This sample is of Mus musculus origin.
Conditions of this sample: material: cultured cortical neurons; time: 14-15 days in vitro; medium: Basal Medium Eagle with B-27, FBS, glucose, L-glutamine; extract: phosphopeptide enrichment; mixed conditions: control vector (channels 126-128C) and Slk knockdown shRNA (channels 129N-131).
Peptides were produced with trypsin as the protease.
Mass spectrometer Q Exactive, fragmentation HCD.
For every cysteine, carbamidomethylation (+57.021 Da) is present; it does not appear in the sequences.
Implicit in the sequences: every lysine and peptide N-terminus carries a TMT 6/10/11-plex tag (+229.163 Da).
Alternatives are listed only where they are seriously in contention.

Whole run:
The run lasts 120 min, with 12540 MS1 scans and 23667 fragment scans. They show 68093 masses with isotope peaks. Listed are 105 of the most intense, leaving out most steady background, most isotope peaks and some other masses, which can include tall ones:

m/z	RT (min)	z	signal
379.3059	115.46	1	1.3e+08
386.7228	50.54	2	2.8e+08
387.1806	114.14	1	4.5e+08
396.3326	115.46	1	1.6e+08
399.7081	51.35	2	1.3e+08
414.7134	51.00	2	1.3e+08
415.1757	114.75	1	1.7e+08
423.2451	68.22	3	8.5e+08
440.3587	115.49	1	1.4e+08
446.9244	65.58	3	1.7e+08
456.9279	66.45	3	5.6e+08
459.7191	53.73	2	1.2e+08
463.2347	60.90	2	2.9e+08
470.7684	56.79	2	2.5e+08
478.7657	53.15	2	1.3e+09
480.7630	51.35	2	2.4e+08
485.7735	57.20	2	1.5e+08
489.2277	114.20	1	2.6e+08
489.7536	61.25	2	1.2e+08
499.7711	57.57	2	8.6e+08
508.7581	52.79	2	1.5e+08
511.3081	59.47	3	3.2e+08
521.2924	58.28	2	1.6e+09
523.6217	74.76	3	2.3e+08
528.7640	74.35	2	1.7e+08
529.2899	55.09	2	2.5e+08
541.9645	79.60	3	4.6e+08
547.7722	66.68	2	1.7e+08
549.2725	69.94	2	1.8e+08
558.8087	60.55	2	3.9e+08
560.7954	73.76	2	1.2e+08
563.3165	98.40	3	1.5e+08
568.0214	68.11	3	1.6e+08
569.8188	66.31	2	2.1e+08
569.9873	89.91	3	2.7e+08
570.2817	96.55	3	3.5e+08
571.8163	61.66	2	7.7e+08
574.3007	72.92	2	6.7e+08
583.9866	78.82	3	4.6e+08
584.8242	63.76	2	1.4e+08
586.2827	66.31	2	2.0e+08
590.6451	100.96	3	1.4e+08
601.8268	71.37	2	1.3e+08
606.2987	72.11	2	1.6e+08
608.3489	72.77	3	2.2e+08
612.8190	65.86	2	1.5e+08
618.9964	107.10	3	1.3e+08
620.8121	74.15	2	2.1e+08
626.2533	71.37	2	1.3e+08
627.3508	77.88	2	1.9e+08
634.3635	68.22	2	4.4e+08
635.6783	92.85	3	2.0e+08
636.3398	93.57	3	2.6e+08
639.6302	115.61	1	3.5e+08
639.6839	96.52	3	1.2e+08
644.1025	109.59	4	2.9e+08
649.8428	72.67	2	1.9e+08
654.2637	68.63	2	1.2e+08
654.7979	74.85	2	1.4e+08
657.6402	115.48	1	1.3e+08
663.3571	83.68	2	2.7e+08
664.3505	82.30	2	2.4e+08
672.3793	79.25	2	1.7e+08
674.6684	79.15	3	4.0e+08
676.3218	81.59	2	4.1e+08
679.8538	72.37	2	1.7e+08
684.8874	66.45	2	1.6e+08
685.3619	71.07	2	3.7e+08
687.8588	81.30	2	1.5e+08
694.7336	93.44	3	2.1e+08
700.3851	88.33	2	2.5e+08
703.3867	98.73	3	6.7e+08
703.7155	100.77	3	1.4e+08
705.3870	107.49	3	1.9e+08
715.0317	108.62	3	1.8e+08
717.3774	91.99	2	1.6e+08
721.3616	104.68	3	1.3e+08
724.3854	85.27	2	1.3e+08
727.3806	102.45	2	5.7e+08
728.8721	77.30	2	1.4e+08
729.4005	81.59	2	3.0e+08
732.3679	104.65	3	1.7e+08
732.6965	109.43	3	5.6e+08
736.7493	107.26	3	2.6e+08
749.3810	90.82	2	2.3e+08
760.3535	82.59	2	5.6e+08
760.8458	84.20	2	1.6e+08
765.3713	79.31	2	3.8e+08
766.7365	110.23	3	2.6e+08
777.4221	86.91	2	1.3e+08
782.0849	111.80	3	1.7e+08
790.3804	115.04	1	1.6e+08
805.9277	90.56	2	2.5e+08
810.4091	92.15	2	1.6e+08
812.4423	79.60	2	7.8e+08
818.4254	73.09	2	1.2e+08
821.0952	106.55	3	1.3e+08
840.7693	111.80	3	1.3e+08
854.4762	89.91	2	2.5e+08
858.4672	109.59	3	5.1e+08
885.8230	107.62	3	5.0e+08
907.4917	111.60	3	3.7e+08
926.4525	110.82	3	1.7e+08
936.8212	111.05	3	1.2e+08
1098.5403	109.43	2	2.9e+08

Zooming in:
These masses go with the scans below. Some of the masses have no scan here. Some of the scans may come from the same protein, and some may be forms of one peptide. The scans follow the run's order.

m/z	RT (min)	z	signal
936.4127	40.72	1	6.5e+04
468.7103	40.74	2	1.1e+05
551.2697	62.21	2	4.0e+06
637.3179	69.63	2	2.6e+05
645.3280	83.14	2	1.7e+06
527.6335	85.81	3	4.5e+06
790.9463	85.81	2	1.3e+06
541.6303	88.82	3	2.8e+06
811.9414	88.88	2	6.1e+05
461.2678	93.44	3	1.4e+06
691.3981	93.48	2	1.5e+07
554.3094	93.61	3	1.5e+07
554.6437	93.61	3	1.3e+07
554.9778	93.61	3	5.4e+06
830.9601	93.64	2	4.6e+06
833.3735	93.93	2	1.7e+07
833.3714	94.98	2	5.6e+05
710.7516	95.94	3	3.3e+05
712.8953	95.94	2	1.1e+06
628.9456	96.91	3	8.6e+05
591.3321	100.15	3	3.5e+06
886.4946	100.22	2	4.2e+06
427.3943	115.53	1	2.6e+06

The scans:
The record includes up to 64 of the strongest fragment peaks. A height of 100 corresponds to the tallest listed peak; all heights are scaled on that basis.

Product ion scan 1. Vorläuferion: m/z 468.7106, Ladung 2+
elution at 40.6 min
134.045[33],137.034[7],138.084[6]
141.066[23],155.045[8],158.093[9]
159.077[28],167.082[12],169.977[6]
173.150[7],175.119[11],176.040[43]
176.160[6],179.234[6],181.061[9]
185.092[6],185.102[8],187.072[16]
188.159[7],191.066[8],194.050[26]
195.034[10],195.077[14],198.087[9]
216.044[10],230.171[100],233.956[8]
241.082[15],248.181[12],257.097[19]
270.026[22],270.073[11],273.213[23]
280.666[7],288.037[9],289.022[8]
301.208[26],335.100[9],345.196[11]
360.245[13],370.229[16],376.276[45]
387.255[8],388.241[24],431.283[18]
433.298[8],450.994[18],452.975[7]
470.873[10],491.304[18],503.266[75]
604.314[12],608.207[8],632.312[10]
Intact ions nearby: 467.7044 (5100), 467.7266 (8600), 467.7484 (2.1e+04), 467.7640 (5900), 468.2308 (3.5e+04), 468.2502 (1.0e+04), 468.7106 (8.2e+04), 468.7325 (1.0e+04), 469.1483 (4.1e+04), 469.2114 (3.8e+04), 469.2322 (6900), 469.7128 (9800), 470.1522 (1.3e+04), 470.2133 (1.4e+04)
Matched peaks: 134.045: y1 +D; 191.066: y2 +G; 301.208: b1 +A; 388.241: b2 +S; 503.266: b3 +D; 632.312: b4 +E; 370.229: b2-H2O; 273.213: a1; 360.245: a2; 604.314: a4; 230.171: tag ion
Proposed peptide: ASDENGD [98%]
Source protein: Inactive phospholipase C-like protein 2 (Plcl2, Q8K394)

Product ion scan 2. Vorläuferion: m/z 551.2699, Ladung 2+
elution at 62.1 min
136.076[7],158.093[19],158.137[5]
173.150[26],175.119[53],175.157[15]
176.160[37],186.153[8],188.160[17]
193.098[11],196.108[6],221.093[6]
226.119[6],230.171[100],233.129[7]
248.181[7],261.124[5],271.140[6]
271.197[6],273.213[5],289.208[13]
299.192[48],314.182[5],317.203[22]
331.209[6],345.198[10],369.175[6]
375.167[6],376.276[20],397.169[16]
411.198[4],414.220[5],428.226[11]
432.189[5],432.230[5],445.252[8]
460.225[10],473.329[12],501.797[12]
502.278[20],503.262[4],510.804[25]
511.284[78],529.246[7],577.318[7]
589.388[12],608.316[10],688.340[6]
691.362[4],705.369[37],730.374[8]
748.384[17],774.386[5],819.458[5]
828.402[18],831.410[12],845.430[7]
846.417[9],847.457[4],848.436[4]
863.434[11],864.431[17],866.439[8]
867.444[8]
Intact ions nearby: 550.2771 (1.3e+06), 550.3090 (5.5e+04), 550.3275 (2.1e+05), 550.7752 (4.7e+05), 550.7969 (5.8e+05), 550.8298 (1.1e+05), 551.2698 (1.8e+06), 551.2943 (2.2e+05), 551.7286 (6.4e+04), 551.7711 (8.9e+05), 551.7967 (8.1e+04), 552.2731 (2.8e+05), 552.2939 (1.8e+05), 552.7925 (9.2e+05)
Matched peaks: 175.119: y1 +R; 331.209: y3 +GV; 445.252: y4 +N; 608.316: y5 +Y; 705.369: y6 +P; 397.169: b1 +S(+79.97); 158.093: y1-NH3; 314.182: y3-NH3; 428.226: y4-NH3; 688.340: y6-NH3; 730.374: b5-H3PO4; 369.175: a1; 502.278: precursor-H3PO4++; 271.140: internal-NGV; 375.167: internal-PYN; 432.189: internal-PYNG; 136.076: imm Y; 230.171: tag ion
Proposed peptide: S(+79.97)PYNGVR [99%]
Source protein: Cyclin-L1 (Ccnl1, Q52KE7)

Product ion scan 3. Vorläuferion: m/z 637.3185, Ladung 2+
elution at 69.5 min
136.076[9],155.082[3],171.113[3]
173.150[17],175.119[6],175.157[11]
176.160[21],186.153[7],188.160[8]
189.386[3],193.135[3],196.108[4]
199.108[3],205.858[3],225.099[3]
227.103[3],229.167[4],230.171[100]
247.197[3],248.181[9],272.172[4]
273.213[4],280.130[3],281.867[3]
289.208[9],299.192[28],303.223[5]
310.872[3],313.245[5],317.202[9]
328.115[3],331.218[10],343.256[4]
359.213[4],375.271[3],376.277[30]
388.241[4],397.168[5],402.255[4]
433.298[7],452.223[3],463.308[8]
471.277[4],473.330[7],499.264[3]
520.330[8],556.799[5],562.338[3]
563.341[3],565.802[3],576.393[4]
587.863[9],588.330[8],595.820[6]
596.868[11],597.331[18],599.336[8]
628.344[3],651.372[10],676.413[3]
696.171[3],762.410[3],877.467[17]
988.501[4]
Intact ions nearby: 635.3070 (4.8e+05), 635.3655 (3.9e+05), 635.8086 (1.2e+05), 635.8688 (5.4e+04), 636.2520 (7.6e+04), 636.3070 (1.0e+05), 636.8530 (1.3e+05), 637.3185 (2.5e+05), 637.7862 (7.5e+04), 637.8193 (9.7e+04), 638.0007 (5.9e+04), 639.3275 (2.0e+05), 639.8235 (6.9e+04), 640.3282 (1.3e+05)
Matched peaks: 376.277: y1 +K; 433.298: y2 +G; 520.330: y3 +S; 651.372: y4 +M; 877.467: y6 +PE; 397.168: b1 +S(+79.97); 762.410: y5-H2O; 588.330: precursor-H3PO4++; 230.171: tag ion
Proposed peptide: S(+79.97)PEMSGK [99%]
Source protein: CRK SH3-binding GNRP (Rapgef1, Q3UHC1)

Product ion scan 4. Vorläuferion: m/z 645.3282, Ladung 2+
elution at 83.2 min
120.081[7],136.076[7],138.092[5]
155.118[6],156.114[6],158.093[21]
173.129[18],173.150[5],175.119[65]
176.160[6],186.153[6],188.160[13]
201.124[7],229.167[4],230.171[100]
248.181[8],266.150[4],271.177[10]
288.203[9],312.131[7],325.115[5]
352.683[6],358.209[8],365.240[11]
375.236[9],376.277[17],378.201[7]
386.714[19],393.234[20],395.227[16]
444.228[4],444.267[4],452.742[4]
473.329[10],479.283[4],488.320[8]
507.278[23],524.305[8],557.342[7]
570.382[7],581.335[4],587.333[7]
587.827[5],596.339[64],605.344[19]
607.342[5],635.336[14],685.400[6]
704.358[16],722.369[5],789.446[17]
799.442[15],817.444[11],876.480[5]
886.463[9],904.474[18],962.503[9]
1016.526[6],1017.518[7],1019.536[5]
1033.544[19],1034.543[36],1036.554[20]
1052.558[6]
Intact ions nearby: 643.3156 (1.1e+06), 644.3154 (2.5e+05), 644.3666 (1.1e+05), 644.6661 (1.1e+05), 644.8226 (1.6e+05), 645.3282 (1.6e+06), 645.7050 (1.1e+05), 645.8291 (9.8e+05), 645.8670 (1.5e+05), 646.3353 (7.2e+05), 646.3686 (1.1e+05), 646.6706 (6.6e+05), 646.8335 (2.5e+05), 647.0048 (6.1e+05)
Matched peaks: 175.119: y1 +R; 288.203: y2 +L; 375.236: y3 +S; 488.320: y4 +I; 393.234: b1 +Y; 507.278: b2 +N; 635.336: b3 +Q; 158.093: y1-NH3; 271.177: y2-NH3; 358.209: y3-NH3; 557.342: y5-H3PO4; 685.400: y6-H3PO4; 799.442: y7-H3PO4; 704.358: b4-H3PO4; 817.444: b5-H3PO4; 904.474: b6-H3PO4; 365.240: a1; 479.283: a2; 607.342: a3; 596.339: precursor-H3PO4++; 173.129: internal-IS-CO; 201.124: internal-IS; 136.076: imm Y; 230.171: tag ion
Proposed peptide: YNQS(+79.97)ISLR [98%]
Source protein: Solute carrier family 53 member 1 (Xpr1, Q9Z0U0)

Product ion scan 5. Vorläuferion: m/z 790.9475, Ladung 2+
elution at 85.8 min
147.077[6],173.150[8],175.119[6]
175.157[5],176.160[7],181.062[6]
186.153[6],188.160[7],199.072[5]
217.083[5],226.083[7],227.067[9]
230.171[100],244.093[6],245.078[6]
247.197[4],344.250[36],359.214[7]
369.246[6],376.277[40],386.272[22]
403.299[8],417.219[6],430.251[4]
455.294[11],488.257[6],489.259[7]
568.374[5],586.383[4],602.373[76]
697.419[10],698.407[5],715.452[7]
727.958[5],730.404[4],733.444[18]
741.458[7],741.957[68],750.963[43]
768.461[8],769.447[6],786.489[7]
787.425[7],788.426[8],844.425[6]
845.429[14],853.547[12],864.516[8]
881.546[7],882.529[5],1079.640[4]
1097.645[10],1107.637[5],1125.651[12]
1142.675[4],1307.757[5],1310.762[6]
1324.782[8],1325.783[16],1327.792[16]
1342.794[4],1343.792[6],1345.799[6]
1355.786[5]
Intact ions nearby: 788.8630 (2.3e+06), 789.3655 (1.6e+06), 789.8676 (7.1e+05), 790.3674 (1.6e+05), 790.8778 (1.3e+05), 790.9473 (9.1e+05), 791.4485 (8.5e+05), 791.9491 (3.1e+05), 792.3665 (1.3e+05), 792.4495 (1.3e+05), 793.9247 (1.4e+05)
Matched peaks: 376.277: y1 +K; 602.373: y3 +PE; 715.452: y4 +I; 786.489: y5 +A; 386.272: b1 +R; 1097.645: y8-H3PO4; 455.294: b2-H3PO4; 568.374: b3-H3PO4; 697.419: b4-H3PO4; 768.461: b5-H3PO4; 881.546: b6-H3PO4; 1107.637: b8-H3PO4; 741.957: precursor-H3PO4++; 230.171: tag ion
Proposed peptide: RS(+79.97)LEAIPEK [99%]
Source protein: Inactive phospholipase C-like protein 2 (Plcl2, Q8K394)

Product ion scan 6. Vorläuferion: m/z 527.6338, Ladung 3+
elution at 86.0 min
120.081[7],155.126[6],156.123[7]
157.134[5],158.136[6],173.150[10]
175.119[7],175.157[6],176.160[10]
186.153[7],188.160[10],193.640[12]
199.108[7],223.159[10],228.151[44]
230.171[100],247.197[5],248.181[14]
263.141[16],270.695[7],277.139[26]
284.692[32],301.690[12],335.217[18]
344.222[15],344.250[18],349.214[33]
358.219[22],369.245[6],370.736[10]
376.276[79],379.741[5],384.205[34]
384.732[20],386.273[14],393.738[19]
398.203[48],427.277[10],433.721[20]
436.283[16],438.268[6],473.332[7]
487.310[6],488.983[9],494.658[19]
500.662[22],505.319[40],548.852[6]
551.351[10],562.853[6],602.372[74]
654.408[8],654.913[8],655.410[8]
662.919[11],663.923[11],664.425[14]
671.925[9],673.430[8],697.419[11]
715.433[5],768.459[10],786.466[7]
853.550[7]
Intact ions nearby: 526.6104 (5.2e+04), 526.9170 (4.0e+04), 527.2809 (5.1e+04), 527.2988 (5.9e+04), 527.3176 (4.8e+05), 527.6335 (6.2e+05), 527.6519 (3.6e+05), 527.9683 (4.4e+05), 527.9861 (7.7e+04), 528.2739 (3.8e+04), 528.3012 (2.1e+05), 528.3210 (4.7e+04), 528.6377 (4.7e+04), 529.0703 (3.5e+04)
Same neutral mass as scan 5, at another charge and at about the same time. Recurring here: that scan's b1, y1 and y3.
Matched peaks: 376.276: y1 +K; 505.319: y2 +E; 602.372: y3 +P; 301.690: y3++; 386.273: b1 +R; 193.640: b1++; 277.139: b2++ +S(+79.97); 398.203: b4++ +LE; 433.721: b5++ +A; 487.310: y2-H2O; 228.151: b2-H3PO4++; 284.692: b3-H3PO4++; 697.419: b4-H3PO4; 349.214: b4-H3PO4++; 768.459: b5-H3PO4; 384.732: b5-H3PO4++; 230.171: tag ion
Proposed peptide: RS(+79.97)LEAIPEK [99%]
Source protein: Inactive phospholipase C-like protein 2 (Plcl2, Q8K394)

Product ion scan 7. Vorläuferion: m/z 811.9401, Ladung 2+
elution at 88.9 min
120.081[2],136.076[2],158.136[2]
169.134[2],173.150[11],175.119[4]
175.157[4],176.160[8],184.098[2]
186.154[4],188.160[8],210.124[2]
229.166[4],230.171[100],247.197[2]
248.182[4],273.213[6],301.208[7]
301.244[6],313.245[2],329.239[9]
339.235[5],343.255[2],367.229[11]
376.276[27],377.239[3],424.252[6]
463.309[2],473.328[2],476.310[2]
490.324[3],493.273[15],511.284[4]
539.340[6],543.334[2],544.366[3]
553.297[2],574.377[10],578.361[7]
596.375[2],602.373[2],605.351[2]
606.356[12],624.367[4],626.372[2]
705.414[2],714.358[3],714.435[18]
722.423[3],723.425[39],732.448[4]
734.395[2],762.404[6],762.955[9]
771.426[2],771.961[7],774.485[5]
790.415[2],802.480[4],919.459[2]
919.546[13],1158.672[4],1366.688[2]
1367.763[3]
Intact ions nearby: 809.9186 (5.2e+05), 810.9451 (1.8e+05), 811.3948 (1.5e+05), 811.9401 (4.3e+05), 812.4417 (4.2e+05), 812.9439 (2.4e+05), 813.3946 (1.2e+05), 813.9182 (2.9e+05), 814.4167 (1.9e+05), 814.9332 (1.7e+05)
Matched peaks: 376.276: y1 +K; 539.340: y2 +Y; 626.372: y3 +S; 723.425: y4 +P; 919.546: y6 +PV; 367.229: b1 +H; 424.252: b2 +G; 705.414: y4-H2O; 1158.672: y9-H3PO4; 493.273: b3-H3PO4; 606.356: b4-H3PO4; 802.480: b6-H3PO4; 339.235: a1; 762.955: precursor-H3PO4++; 136.076: imm Y; 230.171: tag ion
Proposed peptide: HGS(+79.97)LPVPSYK [99%]
Source protein: CRK SH3-binding GNRP (Rapgef1, Q3UHC1)

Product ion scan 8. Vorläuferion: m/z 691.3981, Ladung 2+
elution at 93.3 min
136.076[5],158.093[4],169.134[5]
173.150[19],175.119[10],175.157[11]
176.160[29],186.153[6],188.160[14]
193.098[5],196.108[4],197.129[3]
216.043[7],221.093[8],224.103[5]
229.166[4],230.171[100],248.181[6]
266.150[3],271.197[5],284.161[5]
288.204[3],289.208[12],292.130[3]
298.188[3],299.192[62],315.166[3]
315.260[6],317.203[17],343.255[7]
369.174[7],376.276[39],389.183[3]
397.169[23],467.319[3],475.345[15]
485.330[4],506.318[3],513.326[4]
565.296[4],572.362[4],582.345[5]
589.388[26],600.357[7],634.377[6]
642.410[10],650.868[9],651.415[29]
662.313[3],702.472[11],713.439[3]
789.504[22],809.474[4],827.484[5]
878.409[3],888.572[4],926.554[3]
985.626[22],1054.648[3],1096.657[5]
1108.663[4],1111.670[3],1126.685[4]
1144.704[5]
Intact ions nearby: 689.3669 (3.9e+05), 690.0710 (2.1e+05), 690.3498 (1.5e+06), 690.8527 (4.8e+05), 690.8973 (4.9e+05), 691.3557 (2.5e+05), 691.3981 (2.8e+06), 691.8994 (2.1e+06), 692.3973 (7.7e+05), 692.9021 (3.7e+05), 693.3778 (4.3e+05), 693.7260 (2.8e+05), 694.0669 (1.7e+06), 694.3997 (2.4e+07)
Matched peaks: 376.276: y1 +K; 475.345: y2 +V; 589.388: y3 +N; 702.472: y4 +I; 789.504: y5 +S; 888.572: y6 +V; 985.626: y7 +P; 397.169: b1 +S(+79.97); 572.362: y3-NH3; 582.345: b4-H3PO4; 662.313: b4-H2O; 809.474: b6-H3PO4; 369.174: a1; 565.296: a3; 642.410: precursor-H3PO4++; 266.150: internal-PVS-H2O; 284.161: internal-PVS; 315.166: internal-SIN; 230.171: tag ion
Proposed peptide: S(+79.97)PVSINVK [99%]
Source protein: Cyclin-L1 (Ccnl1, Q52KE7)

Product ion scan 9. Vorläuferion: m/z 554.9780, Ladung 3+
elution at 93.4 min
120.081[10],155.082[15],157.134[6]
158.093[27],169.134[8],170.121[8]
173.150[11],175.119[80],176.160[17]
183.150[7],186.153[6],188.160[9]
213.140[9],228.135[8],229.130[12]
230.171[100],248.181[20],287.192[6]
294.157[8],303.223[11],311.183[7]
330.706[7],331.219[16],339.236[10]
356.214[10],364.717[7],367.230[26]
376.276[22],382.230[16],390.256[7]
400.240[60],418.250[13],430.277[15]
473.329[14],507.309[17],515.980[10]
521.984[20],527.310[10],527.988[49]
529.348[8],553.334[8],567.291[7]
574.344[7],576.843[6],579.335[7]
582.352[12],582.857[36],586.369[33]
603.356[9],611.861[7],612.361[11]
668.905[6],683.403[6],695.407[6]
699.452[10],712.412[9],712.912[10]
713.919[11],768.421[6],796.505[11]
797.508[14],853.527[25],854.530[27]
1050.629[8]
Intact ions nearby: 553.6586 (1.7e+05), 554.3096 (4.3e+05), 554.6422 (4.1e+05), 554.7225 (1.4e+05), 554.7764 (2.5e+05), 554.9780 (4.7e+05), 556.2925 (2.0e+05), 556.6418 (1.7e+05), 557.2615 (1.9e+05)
Matched peaks: 175.119: y1 +R; 430.277: y4 +ALA; 529.348: y5 +V; 586.369: y6 +G; 699.452: y7 +L; 796.505: y8 +P; 853.527: y9 +G; 582.352: y12++ +PGR; 331.219: b1 +T; 158.093: y1-NH3; 229.130: y2-NH3; 400.240: b2-H3PO4; 303.223: a1; 228.135: internal-GVA; 311.183: internal-PGR; 230.171: tag ion; 582.857: y12++ 13C; 797.508: y8 13C; 854.530: y9 13C
Proposed peptide: TS(+79.97)PGRGPLGVALAR picked at isotope +2 [99%]
Source protein: Inactive phospholipase C-like protein 2 (Plcl2, Q8K394)

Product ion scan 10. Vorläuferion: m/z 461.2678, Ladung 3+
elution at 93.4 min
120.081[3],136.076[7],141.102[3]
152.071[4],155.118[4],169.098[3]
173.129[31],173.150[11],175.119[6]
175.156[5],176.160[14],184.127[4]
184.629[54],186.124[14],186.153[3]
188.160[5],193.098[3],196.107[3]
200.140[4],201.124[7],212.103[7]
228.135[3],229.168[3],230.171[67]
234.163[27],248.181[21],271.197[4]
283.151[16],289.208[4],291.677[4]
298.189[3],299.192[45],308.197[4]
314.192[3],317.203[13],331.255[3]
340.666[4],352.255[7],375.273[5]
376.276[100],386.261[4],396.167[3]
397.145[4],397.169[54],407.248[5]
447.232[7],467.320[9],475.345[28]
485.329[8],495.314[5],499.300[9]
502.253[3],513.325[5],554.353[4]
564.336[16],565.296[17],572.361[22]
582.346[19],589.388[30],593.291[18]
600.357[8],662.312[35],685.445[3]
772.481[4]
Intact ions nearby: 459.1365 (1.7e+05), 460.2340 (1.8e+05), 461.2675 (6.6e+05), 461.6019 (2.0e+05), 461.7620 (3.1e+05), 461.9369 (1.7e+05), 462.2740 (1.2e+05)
Same neutral mass as scan 8, at another charge and at about the same time. Shared peaks include scan 8's b1, y1, y2 and y3.
Matched peaks: 376.276: y1 +K; 475.345: y2 +V; 589.388: y3 +N; 397.169: b1 +S(+79.97); 593.291: b3 +PV; 572.361: y3-NH3; 685.445: y4-NH3; 772.481: y5-NH3; 495.314: b3-H3PO4; 582.346: b4-H3PO4; 662.312: b4-H2O; 565.296: a3; 230.171: tag ion
Proposed peptide: S(+79.97)PVSINVK [99%]
Source protein: Cyclin-L1 (Ccnl1, Q52KE7)

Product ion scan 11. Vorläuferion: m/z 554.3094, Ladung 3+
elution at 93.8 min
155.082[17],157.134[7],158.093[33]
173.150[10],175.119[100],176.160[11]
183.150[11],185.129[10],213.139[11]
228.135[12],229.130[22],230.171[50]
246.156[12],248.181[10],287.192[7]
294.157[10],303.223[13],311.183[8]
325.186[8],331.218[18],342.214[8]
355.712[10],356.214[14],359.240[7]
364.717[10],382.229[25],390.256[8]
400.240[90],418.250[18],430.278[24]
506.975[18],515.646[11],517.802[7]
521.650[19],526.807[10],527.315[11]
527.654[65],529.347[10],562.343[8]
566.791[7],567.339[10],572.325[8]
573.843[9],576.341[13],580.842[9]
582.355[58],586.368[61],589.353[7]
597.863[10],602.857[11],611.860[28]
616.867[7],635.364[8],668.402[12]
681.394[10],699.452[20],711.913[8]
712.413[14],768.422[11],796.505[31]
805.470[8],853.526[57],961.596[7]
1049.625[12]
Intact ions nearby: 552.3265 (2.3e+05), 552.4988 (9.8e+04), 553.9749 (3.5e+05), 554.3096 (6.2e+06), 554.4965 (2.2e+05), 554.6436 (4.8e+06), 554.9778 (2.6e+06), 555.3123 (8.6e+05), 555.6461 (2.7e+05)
Matched peaks: 175.119: y1 +R; 246.156: y2 +A; 359.240: y3 +L; 430.278: y4 +A; 529.347: y5 +V; 586.368: y6 +G; 699.452: y7 +L; 796.505: y8 +P; 853.526: y9 +G; 582.355: y12++ +PGR; 331.218: b1 +T; 566.791: b9++; 158.093: y1-NH3; 229.130: y2-NH3; 342.214: y3-NH3; 1049.625: y11-NH3; 573.843: y12-NH3++; 616.867: y13-H3PO4++; 400.240: b2-H3PO4; 355.712: b5-H3PO4++; 517.802: b9-H3PO4++; 567.339: b10-H3PO4++; 602.857: b11-H3PO4++; 303.223: a1; 521.650: precursor-H3PO4+++; 155.082: internal-PG; 157.134: internal-AL-CO; 185.129: internal-AL; 228.135: internal-GVA; 311.183: internal-PGR; 325.186: internal-GPLG; 230.171: tag ion
Proposed peptide: TS(+79.97)PGRGPLGVALAR [99%]
Source protein: Inactive phospholipase C-like protein 2 (Plcl2, Q8K394)

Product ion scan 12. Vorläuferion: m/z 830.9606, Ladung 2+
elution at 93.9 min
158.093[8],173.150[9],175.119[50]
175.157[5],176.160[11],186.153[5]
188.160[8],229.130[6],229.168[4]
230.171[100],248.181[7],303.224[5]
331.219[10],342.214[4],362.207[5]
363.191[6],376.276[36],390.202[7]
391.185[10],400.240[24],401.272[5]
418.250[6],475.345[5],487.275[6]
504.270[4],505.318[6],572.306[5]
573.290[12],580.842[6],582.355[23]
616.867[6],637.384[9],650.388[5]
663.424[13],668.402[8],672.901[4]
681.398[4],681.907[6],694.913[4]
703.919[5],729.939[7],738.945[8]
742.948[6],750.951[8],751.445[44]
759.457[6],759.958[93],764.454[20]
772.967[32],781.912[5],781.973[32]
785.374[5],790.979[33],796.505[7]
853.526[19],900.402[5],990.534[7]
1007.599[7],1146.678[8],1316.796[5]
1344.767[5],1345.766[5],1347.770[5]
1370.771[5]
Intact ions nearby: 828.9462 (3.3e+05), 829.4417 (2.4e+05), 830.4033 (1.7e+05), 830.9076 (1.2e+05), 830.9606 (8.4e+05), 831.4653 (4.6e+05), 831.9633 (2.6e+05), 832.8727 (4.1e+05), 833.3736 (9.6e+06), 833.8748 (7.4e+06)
The same neutral mass as scan 11, in a different charge state and at about the same time. The peaks in common include that scan's b1, y1, y8, y9 and y12++.
Matched peaks: 175.119: y1 +R; 796.505: y8; 853.526: y9 +G; 505.318: y10++ +R; 582.355: y12++ +PG; 331.219: b1 +T; 158.093: y1-NH3; 229.130: y2-NH3; 342.214: y3-NH3; 1146.678: y12-NH3; 616.867: y13-H3PO4++; 400.240: b2-H3PO4; 694.913: b13-H3PO4++; 303.224: a1; 781.973: precursor-H3PO4++; 230.171: tag ion
Proposed peptide: TS(+79.97)PGRGPLGVALAR [90%]
Source protein: Inactive phospholipase C-like protein 2 (Plcl2, Q8K394)

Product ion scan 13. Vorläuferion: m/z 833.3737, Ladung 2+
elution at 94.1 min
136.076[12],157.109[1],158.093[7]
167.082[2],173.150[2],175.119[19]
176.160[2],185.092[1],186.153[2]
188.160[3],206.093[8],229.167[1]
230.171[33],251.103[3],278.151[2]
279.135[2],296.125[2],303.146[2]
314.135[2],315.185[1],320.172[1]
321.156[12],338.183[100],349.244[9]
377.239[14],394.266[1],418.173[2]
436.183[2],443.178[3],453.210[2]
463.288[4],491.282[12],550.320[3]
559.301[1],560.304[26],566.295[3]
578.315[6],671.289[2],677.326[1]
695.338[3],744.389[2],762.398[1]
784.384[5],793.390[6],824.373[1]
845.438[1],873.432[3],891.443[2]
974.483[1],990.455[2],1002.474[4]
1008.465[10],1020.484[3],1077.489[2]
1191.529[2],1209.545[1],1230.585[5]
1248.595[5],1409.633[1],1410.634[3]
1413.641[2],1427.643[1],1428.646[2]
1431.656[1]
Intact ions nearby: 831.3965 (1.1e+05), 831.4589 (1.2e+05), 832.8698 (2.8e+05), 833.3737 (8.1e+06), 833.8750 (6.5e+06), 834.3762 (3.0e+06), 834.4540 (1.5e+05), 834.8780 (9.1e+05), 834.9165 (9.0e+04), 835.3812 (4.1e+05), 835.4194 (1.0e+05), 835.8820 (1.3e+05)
Matched peaks: 175.119: y1 +R; 338.183: y2 +Y; 453.210: y3 +D; 566.295: y4 +L; 695.338: y5 +E; 824.373: y6 +E; 1008.465: y8 +PS; 377.239: b1 +F; 491.282: b2 +N; 157.109: y1-H2O; 158.093: y1-NH3; 320.172: y2-H2O; 321.156: y2-NH3; 436.183: y3-NH3; 677.326: y5-H2O; 990.455: y8-H2O; 1077.489: y9-H3PO4; 1191.529: y10-H3PO4; 560.304: b3-H3PO4; 744.389: b5-H3PO4; 873.432: b6-H3PO4; 1002.474: b7-H3PO4; 1230.585: b9-H3PO4; 349.244: a1; 463.288: a2; 784.384: precursor-H3PO4++; 167.082: internal-PS-H2O; 185.092: internal-PS; 296.125: internal-PSE-H2O; 314.135: internal-PSE; 443.178: internal-PSEE; 671.289: internal-PSEELD; 136.076: imm Y; 230.171: tag ion
Proposed peptide: FNS(+79.97)PSEELDYR [90%]; FNSPS(+79.97)EELDYR [5%]
The site of the modification is ambiguous.
Source protein: Transforming acidic coiled-coil-containing protein 2 (Tacc2, Q9JJG0)

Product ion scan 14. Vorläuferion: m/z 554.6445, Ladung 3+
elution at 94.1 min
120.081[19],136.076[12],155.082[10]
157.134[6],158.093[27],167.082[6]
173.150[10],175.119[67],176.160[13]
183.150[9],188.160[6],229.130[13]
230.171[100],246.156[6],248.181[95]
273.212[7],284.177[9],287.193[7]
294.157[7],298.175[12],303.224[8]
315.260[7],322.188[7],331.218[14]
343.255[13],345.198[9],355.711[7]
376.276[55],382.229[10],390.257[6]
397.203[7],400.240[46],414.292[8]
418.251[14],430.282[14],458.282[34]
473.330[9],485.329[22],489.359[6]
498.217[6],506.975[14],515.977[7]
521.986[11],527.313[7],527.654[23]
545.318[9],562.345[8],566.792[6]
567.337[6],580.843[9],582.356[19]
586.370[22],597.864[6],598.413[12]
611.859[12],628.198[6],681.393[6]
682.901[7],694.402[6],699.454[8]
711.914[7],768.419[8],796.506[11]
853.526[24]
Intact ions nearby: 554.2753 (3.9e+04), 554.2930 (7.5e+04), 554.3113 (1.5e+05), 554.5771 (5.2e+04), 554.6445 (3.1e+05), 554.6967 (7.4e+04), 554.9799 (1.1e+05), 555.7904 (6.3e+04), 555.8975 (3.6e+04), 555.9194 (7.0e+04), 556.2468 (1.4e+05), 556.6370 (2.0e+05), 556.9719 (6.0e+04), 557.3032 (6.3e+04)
Matched peaks: 175.119: y1 +R; 246.156: y2 +A; 430.282: y4 +AL; 586.370: y6 +GV; 699.454: y7 +L; 796.506: y8 +P; 853.526: y9 +G; 582.356: y12++ +PGR; 331.218: b1 +T; 498.217: b2 +S(+79.97); 566.792: b9++; 158.093: y1-NH3; 229.130: y2-NH3; 400.240: b2-H3PO4; 355.711: b5-H3PO4++; 567.337: b10-H3PO4++; 303.224: a1; 230.171: tag ion
Proposed peptide: TS(+79.97)PGRGPLGVALAR picked at isotope +1 [99%]
Source protein: Inactive phospholipase C-like protein 2 (Plcl2, Q8K394)

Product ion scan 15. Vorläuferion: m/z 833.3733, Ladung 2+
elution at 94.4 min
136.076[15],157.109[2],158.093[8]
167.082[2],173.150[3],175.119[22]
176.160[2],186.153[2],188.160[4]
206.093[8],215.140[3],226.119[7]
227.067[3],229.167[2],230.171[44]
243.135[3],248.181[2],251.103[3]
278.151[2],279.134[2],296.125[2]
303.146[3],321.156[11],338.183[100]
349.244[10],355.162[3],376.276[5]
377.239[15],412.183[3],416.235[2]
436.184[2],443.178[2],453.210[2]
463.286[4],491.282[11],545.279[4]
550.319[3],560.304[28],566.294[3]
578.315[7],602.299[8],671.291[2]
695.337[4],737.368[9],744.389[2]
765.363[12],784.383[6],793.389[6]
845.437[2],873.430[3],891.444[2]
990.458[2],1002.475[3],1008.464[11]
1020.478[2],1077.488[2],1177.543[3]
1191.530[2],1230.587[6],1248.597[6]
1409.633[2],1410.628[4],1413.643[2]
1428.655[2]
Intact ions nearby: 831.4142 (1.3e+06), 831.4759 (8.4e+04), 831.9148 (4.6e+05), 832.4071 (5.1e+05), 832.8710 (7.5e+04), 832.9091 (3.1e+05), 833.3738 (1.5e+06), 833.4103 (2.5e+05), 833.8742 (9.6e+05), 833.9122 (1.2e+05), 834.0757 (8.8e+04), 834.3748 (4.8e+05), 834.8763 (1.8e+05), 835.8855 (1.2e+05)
The same precursor as scan 13 and at about the same time. The peaks in common include that scan's b1, b2, y1, y2, y3, y4, y5 and y8.
Matched peaks: 175.119: y1 +R; 338.183: y2 +Y; 453.210: y3 +D; 566.294: y4 +L; 695.337: y5 +E; 1008.464: y8 +PSE; 377.239: b1 +F; 491.282: b2 +N; 157.109: y1-H2O; 158.093: y1-NH3; 321.156: y2-NH3; 436.184: y3-NH3; 990.458: y8-H2O; 1077.488: y9-H3PO4; 1191.530: y10-H3PO4; 560.304: b3-H3PO4; 744.389: b5-H3PO4; 873.430: b6-H3PO4; 1002.475: b7-H3PO4; 1230.587: b9-H3PO4; 349.244: a1; 463.286: a2; 784.383: precursor-H3PO4++; 215.140: internal-EL-CO; 243.135: internal-EL; 443.178: internal-PSEE; 671.291: internal-PSEELD; 136.076: imm Y; 230.171: tag ion
Proposed peptide: FNS(+79.97)PSEELDYR [95%]; FNSPS(+79.97)EELDYR [5%]
The site of the modification is ambiguous.
Source protein: Transforming acidic coiled-coil-containing protein 2 (Tacc2, Q9JJG0)

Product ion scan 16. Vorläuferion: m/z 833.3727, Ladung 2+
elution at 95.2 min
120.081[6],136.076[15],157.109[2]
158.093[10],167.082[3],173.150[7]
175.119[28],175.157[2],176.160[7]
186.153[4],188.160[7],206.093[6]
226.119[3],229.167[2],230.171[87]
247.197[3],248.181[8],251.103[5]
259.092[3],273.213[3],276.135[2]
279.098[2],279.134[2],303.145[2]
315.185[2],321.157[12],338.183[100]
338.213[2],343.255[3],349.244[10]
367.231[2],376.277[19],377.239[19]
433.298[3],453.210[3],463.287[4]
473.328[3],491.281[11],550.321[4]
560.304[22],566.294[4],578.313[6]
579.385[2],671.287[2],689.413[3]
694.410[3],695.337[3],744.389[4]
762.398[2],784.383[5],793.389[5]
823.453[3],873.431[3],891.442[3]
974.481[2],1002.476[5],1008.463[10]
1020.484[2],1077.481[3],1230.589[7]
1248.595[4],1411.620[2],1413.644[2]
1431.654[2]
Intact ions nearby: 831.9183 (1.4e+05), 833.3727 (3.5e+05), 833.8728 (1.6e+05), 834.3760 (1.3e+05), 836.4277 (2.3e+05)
The same precursor as scan 15. Shared peaks include that scan's b1, b2, y1, y2, y3, y4, y5 and y8.
Matched peaks: 175.119: y1 +R; 338.183: y2 +Y; 453.210: y3 +D; 566.294: y4 +L; 695.337: y5 +E; 1008.463: y8 +PSE; 377.239: b1 +F; 491.281: b2 +N; 157.109: y1-H2O; 158.093: y1-NH3; 321.157: y2-NH3; 1077.481: y9-H3PO4; 560.304: b3-H3PO4; 744.389: b5-H3PO4; 873.431: b6-H3PO4; 1002.476: b7-H3PO4; 1230.589: b9-H3PO4; 349.244: a1; 463.287: a2; 784.383: precursor-H3PO4++; 251.103: internal-DY-CO; 259.092: internal-EE; 279.098: internal-DY; 671.287: internal-PSEELD; 120.081: imm F; 136.076: imm Y; 230.171: tag ion
Proposed peptide: FNS(+79.97)PSEELDYR [95%]
Source protein: Transforming acidic coiled-coil-containing protein 2 (Tacc2, Q9JJG0)

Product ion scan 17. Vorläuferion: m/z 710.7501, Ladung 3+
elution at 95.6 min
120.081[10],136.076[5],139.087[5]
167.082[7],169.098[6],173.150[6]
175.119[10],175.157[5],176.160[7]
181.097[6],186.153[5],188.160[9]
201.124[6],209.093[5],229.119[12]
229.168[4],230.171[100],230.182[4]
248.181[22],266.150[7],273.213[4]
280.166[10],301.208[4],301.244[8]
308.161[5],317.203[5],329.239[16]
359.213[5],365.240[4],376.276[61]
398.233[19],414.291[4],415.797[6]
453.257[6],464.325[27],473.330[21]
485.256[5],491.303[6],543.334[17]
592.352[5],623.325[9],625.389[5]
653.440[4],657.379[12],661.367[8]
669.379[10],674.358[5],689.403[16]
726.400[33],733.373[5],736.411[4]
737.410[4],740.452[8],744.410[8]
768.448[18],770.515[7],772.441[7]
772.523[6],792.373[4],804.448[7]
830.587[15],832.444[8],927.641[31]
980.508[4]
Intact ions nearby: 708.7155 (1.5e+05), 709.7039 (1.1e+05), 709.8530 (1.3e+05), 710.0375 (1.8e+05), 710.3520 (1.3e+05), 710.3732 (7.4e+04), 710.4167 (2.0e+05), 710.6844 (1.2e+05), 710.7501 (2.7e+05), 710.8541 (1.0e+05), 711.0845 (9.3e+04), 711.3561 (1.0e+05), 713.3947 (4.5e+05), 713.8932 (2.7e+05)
Matched peaks: 376.276: y1 +K; 830.587: y3 +PK; 415.797: y3++; 927.641: y4 +P; 464.325: y4++; 653.440: y8++; 329.239: b1 +V; 543.334: b3 +VD; 657.379: b4 +N; 726.400: b5-H3PO4; 301.244: a1; 266.150: internal-PPA; 230.171: tag ion
Proposed peptide: VVDNS(+79.97)PPALPPKK picked at isotope +1 [99%]
Source protein: CRK SH3-binding GNRP (Rapgef1, Q3UHC1)

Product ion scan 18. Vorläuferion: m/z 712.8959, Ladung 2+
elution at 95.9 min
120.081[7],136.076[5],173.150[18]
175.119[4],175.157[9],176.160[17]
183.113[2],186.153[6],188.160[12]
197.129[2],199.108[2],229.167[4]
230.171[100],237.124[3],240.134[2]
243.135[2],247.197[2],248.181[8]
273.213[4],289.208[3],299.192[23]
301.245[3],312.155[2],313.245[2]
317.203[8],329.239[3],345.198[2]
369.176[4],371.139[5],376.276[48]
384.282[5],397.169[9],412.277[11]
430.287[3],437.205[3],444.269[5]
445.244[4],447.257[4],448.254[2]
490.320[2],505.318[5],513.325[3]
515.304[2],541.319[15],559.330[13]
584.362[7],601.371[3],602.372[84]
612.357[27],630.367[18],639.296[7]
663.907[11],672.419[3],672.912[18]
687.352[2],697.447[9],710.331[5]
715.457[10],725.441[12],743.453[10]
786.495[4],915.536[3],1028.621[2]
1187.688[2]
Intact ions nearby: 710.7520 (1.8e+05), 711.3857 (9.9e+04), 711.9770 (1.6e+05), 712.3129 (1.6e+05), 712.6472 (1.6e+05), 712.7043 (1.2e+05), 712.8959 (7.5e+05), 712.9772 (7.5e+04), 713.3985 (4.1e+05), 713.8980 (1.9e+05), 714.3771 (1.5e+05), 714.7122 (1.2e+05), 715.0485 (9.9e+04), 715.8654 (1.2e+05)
Against scan 6, this peptide measures about 156.10 Da lighter. The peaks in common include that scan's y1, y2 and y3.
Matched peaks: 376.276: y1 +K; 505.318: y2 +E; 602.372: y3 +P; 715.457: y4 +I; 786.495: y5 +A; 915.536: y6 +E; 1028.621: y7 +L; 397.169: b1 +S(+79.97); 639.296: b3 +LE; 710.331: b4 +A; 584.362: y3-H2O; 697.447: y4-H2O; 412.277: b2-H3PO4; 541.319: b3-H3PO4; 612.357: b4-H3PO4; 725.441: b5-H3PO4; 369.176: a1; 663.907: precursor-H3PO4++; 243.135: internal-LE; 230.171: tag ion
Proposed peptide: S(+79.97)LEAIPEK [99%]
Source protein: Inactive phospholipase C-like protein 2 (Plcl2, Q8K394)

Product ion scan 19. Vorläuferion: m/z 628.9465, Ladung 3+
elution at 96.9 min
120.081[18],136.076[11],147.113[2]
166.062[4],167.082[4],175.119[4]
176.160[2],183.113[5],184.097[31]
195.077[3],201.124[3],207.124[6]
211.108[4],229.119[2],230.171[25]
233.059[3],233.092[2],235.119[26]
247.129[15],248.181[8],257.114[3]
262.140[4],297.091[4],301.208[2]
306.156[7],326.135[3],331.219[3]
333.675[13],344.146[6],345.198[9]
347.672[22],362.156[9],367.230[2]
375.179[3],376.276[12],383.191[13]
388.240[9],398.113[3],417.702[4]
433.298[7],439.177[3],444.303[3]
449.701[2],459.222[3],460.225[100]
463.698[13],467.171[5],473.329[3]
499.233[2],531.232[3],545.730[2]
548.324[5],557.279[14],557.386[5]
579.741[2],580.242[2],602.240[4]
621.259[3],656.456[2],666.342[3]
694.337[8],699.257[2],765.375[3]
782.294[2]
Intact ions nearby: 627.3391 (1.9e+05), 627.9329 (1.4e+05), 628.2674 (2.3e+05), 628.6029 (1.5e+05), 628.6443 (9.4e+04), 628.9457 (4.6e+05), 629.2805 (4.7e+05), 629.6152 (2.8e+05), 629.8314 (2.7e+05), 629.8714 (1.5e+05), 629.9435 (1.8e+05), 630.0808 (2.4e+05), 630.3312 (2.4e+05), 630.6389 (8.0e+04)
Matched peaks: -
Proposed peptide: not identified

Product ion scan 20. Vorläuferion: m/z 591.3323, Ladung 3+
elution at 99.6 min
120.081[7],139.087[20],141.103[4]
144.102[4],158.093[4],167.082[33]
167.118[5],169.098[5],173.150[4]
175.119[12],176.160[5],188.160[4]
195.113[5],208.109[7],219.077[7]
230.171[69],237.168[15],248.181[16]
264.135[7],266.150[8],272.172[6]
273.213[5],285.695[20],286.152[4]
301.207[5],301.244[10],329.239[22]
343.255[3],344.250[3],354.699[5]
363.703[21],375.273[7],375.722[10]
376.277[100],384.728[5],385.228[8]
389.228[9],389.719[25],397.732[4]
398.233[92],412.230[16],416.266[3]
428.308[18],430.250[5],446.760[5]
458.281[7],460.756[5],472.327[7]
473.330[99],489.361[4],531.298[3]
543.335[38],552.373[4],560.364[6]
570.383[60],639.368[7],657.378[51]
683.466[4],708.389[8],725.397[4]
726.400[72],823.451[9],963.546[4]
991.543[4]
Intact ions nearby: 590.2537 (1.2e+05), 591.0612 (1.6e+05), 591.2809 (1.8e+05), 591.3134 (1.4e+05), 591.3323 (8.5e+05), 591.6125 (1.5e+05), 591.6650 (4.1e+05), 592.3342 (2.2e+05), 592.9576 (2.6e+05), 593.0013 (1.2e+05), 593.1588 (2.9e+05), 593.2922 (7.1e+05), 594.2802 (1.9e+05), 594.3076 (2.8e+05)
Matched peaks: 376.277: y1 +K; 473.330: y2 +P; 237.168: y2++; 570.383: y3 +P; 285.695: y3++; 683.466: y4 +L; 329.239: b1 +V; 428.308: b2 +V; 543.335: b3 +D; 657.378: b4 +N; 552.373: y3-H2O; 639.368: b4-H2O; 726.400: b5-H3PO4; 823.451: b6-H3PO4; 991.543: b8-H3PO4; 301.244: a1; 141.103: internal-PA-CO; 167.118: internal-PP-CO; 169.098: internal-PA; 195.113: internal-PP; 266.150: internal-PPA; 230.171: tag ion
Proposed peptide: VVDNS(+79.97)PPALPPK [99%]
Source protein: CRK SH3-binding GNRP (Rapgef1, Q3UHC1)

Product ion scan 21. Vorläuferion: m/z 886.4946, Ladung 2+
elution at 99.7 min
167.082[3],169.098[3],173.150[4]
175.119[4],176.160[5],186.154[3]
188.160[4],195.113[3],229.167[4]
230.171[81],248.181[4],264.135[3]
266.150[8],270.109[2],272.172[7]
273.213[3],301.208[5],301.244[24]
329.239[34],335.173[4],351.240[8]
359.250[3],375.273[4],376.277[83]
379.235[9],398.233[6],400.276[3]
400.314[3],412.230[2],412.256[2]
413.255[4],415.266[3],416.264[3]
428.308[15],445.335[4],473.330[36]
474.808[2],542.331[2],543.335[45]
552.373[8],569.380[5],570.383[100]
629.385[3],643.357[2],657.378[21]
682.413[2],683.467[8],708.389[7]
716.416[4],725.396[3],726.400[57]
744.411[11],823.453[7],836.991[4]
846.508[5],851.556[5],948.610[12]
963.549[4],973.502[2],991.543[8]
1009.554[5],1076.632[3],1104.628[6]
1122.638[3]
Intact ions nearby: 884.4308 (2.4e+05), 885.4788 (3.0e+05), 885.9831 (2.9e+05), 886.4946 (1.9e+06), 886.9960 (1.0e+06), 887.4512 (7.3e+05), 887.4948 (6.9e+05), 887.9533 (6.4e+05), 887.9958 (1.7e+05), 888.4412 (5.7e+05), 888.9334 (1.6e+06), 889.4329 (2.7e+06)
The same neutral mass as scan 20, in a different charge state and at about the same time. The peaks in common include scan 20's b1, b2, b3, b4, y1, y2, y3 and y4.
Matched peaks: 376.277: y1 +K; 473.330: y2 +P; 570.383: y3 +P; 683.467: y4 +L; 851.556: y6 +PA; 948.610: y7 +P; 474.808: y7++; 329.239: b1 +V; 428.308: b2 +V; 543.335: b3 +D; 657.378: b4 +N; 359.250: y1-NH3; 552.373: y3-H2O; 726.400: b5-H3PO4; 823.453: b6-H3PO4; 991.543: b8-H3PO4; 1104.628: b9-H3PO4; 301.244: a1; 400.314: a2; 629.385: a4; 169.098: internal-PA; 195.113: internal-PP; 266.150: internal-PPA; 379.235: internal-PPAL; 230.171: tag ion
Proposed peptide: VVDNS(+79.97)PPALPPK [99%]
Source protein: CRK SH3-binding GNRP (Rapgef1, Q3UHC1)

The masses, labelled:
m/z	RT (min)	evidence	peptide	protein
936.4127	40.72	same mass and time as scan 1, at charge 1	ASDENGD	Plcl2
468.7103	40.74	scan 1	ASDENGD	Plcl2
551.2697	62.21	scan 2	S(+79.97)PYNGVR	Ccnl1
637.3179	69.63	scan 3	S(+79.97)PEMSGK	Rapgef1
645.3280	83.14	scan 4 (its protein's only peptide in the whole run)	YNQS(+79.97)ISLR	Xpr1 (rests on one peptide)
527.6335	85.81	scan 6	RS(+79.97)LEAIPEK	Plcl2
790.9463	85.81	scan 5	RS(+79.97)LEAIPEK	Plcl2
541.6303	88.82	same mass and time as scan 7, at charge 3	HGS(+79.97)LPVPSYK	Rapgef1
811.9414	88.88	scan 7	HGS(+79.97)LPVPSYK	Rapgef1
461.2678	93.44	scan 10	S(+79.97)PVSINVK	Ccnl1
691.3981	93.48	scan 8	S(+79.97)PVSINVK	Ccnl1
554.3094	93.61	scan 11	TS(+79.97)PGRGPLGVALAR	Plcl2
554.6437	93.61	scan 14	TS(+79.97)PGRGPLGVALAR picked at isotope +1	Plcl2
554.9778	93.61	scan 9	TS(+79.97)PGRGPLGVALAR picked at isotope +2	Plcl2
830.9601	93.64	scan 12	TS(+79.97)PGRGPLGVALAR	Plcl2
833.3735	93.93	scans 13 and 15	FNS(+79.97)PSEELDYR (site uncertain)	Tacc2
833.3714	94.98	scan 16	FNS(+79.97)PSEELDYR	Tacc2
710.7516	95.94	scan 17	VVDNS(+79.97)PPALPPKK picked at isotope +1	Rapgef1
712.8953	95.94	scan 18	S(+79.97)LEAIPEK	Plcl2
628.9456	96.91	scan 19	no label	-
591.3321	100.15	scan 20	VVDNS(+79.97)PPALPPK	Rapgef1
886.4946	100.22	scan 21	VVDNS(+79.97)PPALPPK	Rapgef1
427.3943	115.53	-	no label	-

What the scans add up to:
- Scans 1, 5, 6, 9, 11, 12, 14 and 18: 4 peptides of Inactive phospholipase C-like protein 2 (Plcl2, Q8K394). These scans cover residues 71-84 and 1113-1128 of its 1128 residues.
- Scans 2, 8 and 10: 2 peptides of Cyclin-L1 (Ccnl1, Q52KE7). These scans cover residues 358-365 and 380-386 of its 532 residues.
- Scans 3, 7, 17, 20 and 21: 4 peptides of CRK SH3-binding GNRP (Rapgef1, Q3UHC1). These scans cover residues 10-16, 293-305 and 673-682 of its 1224 residues.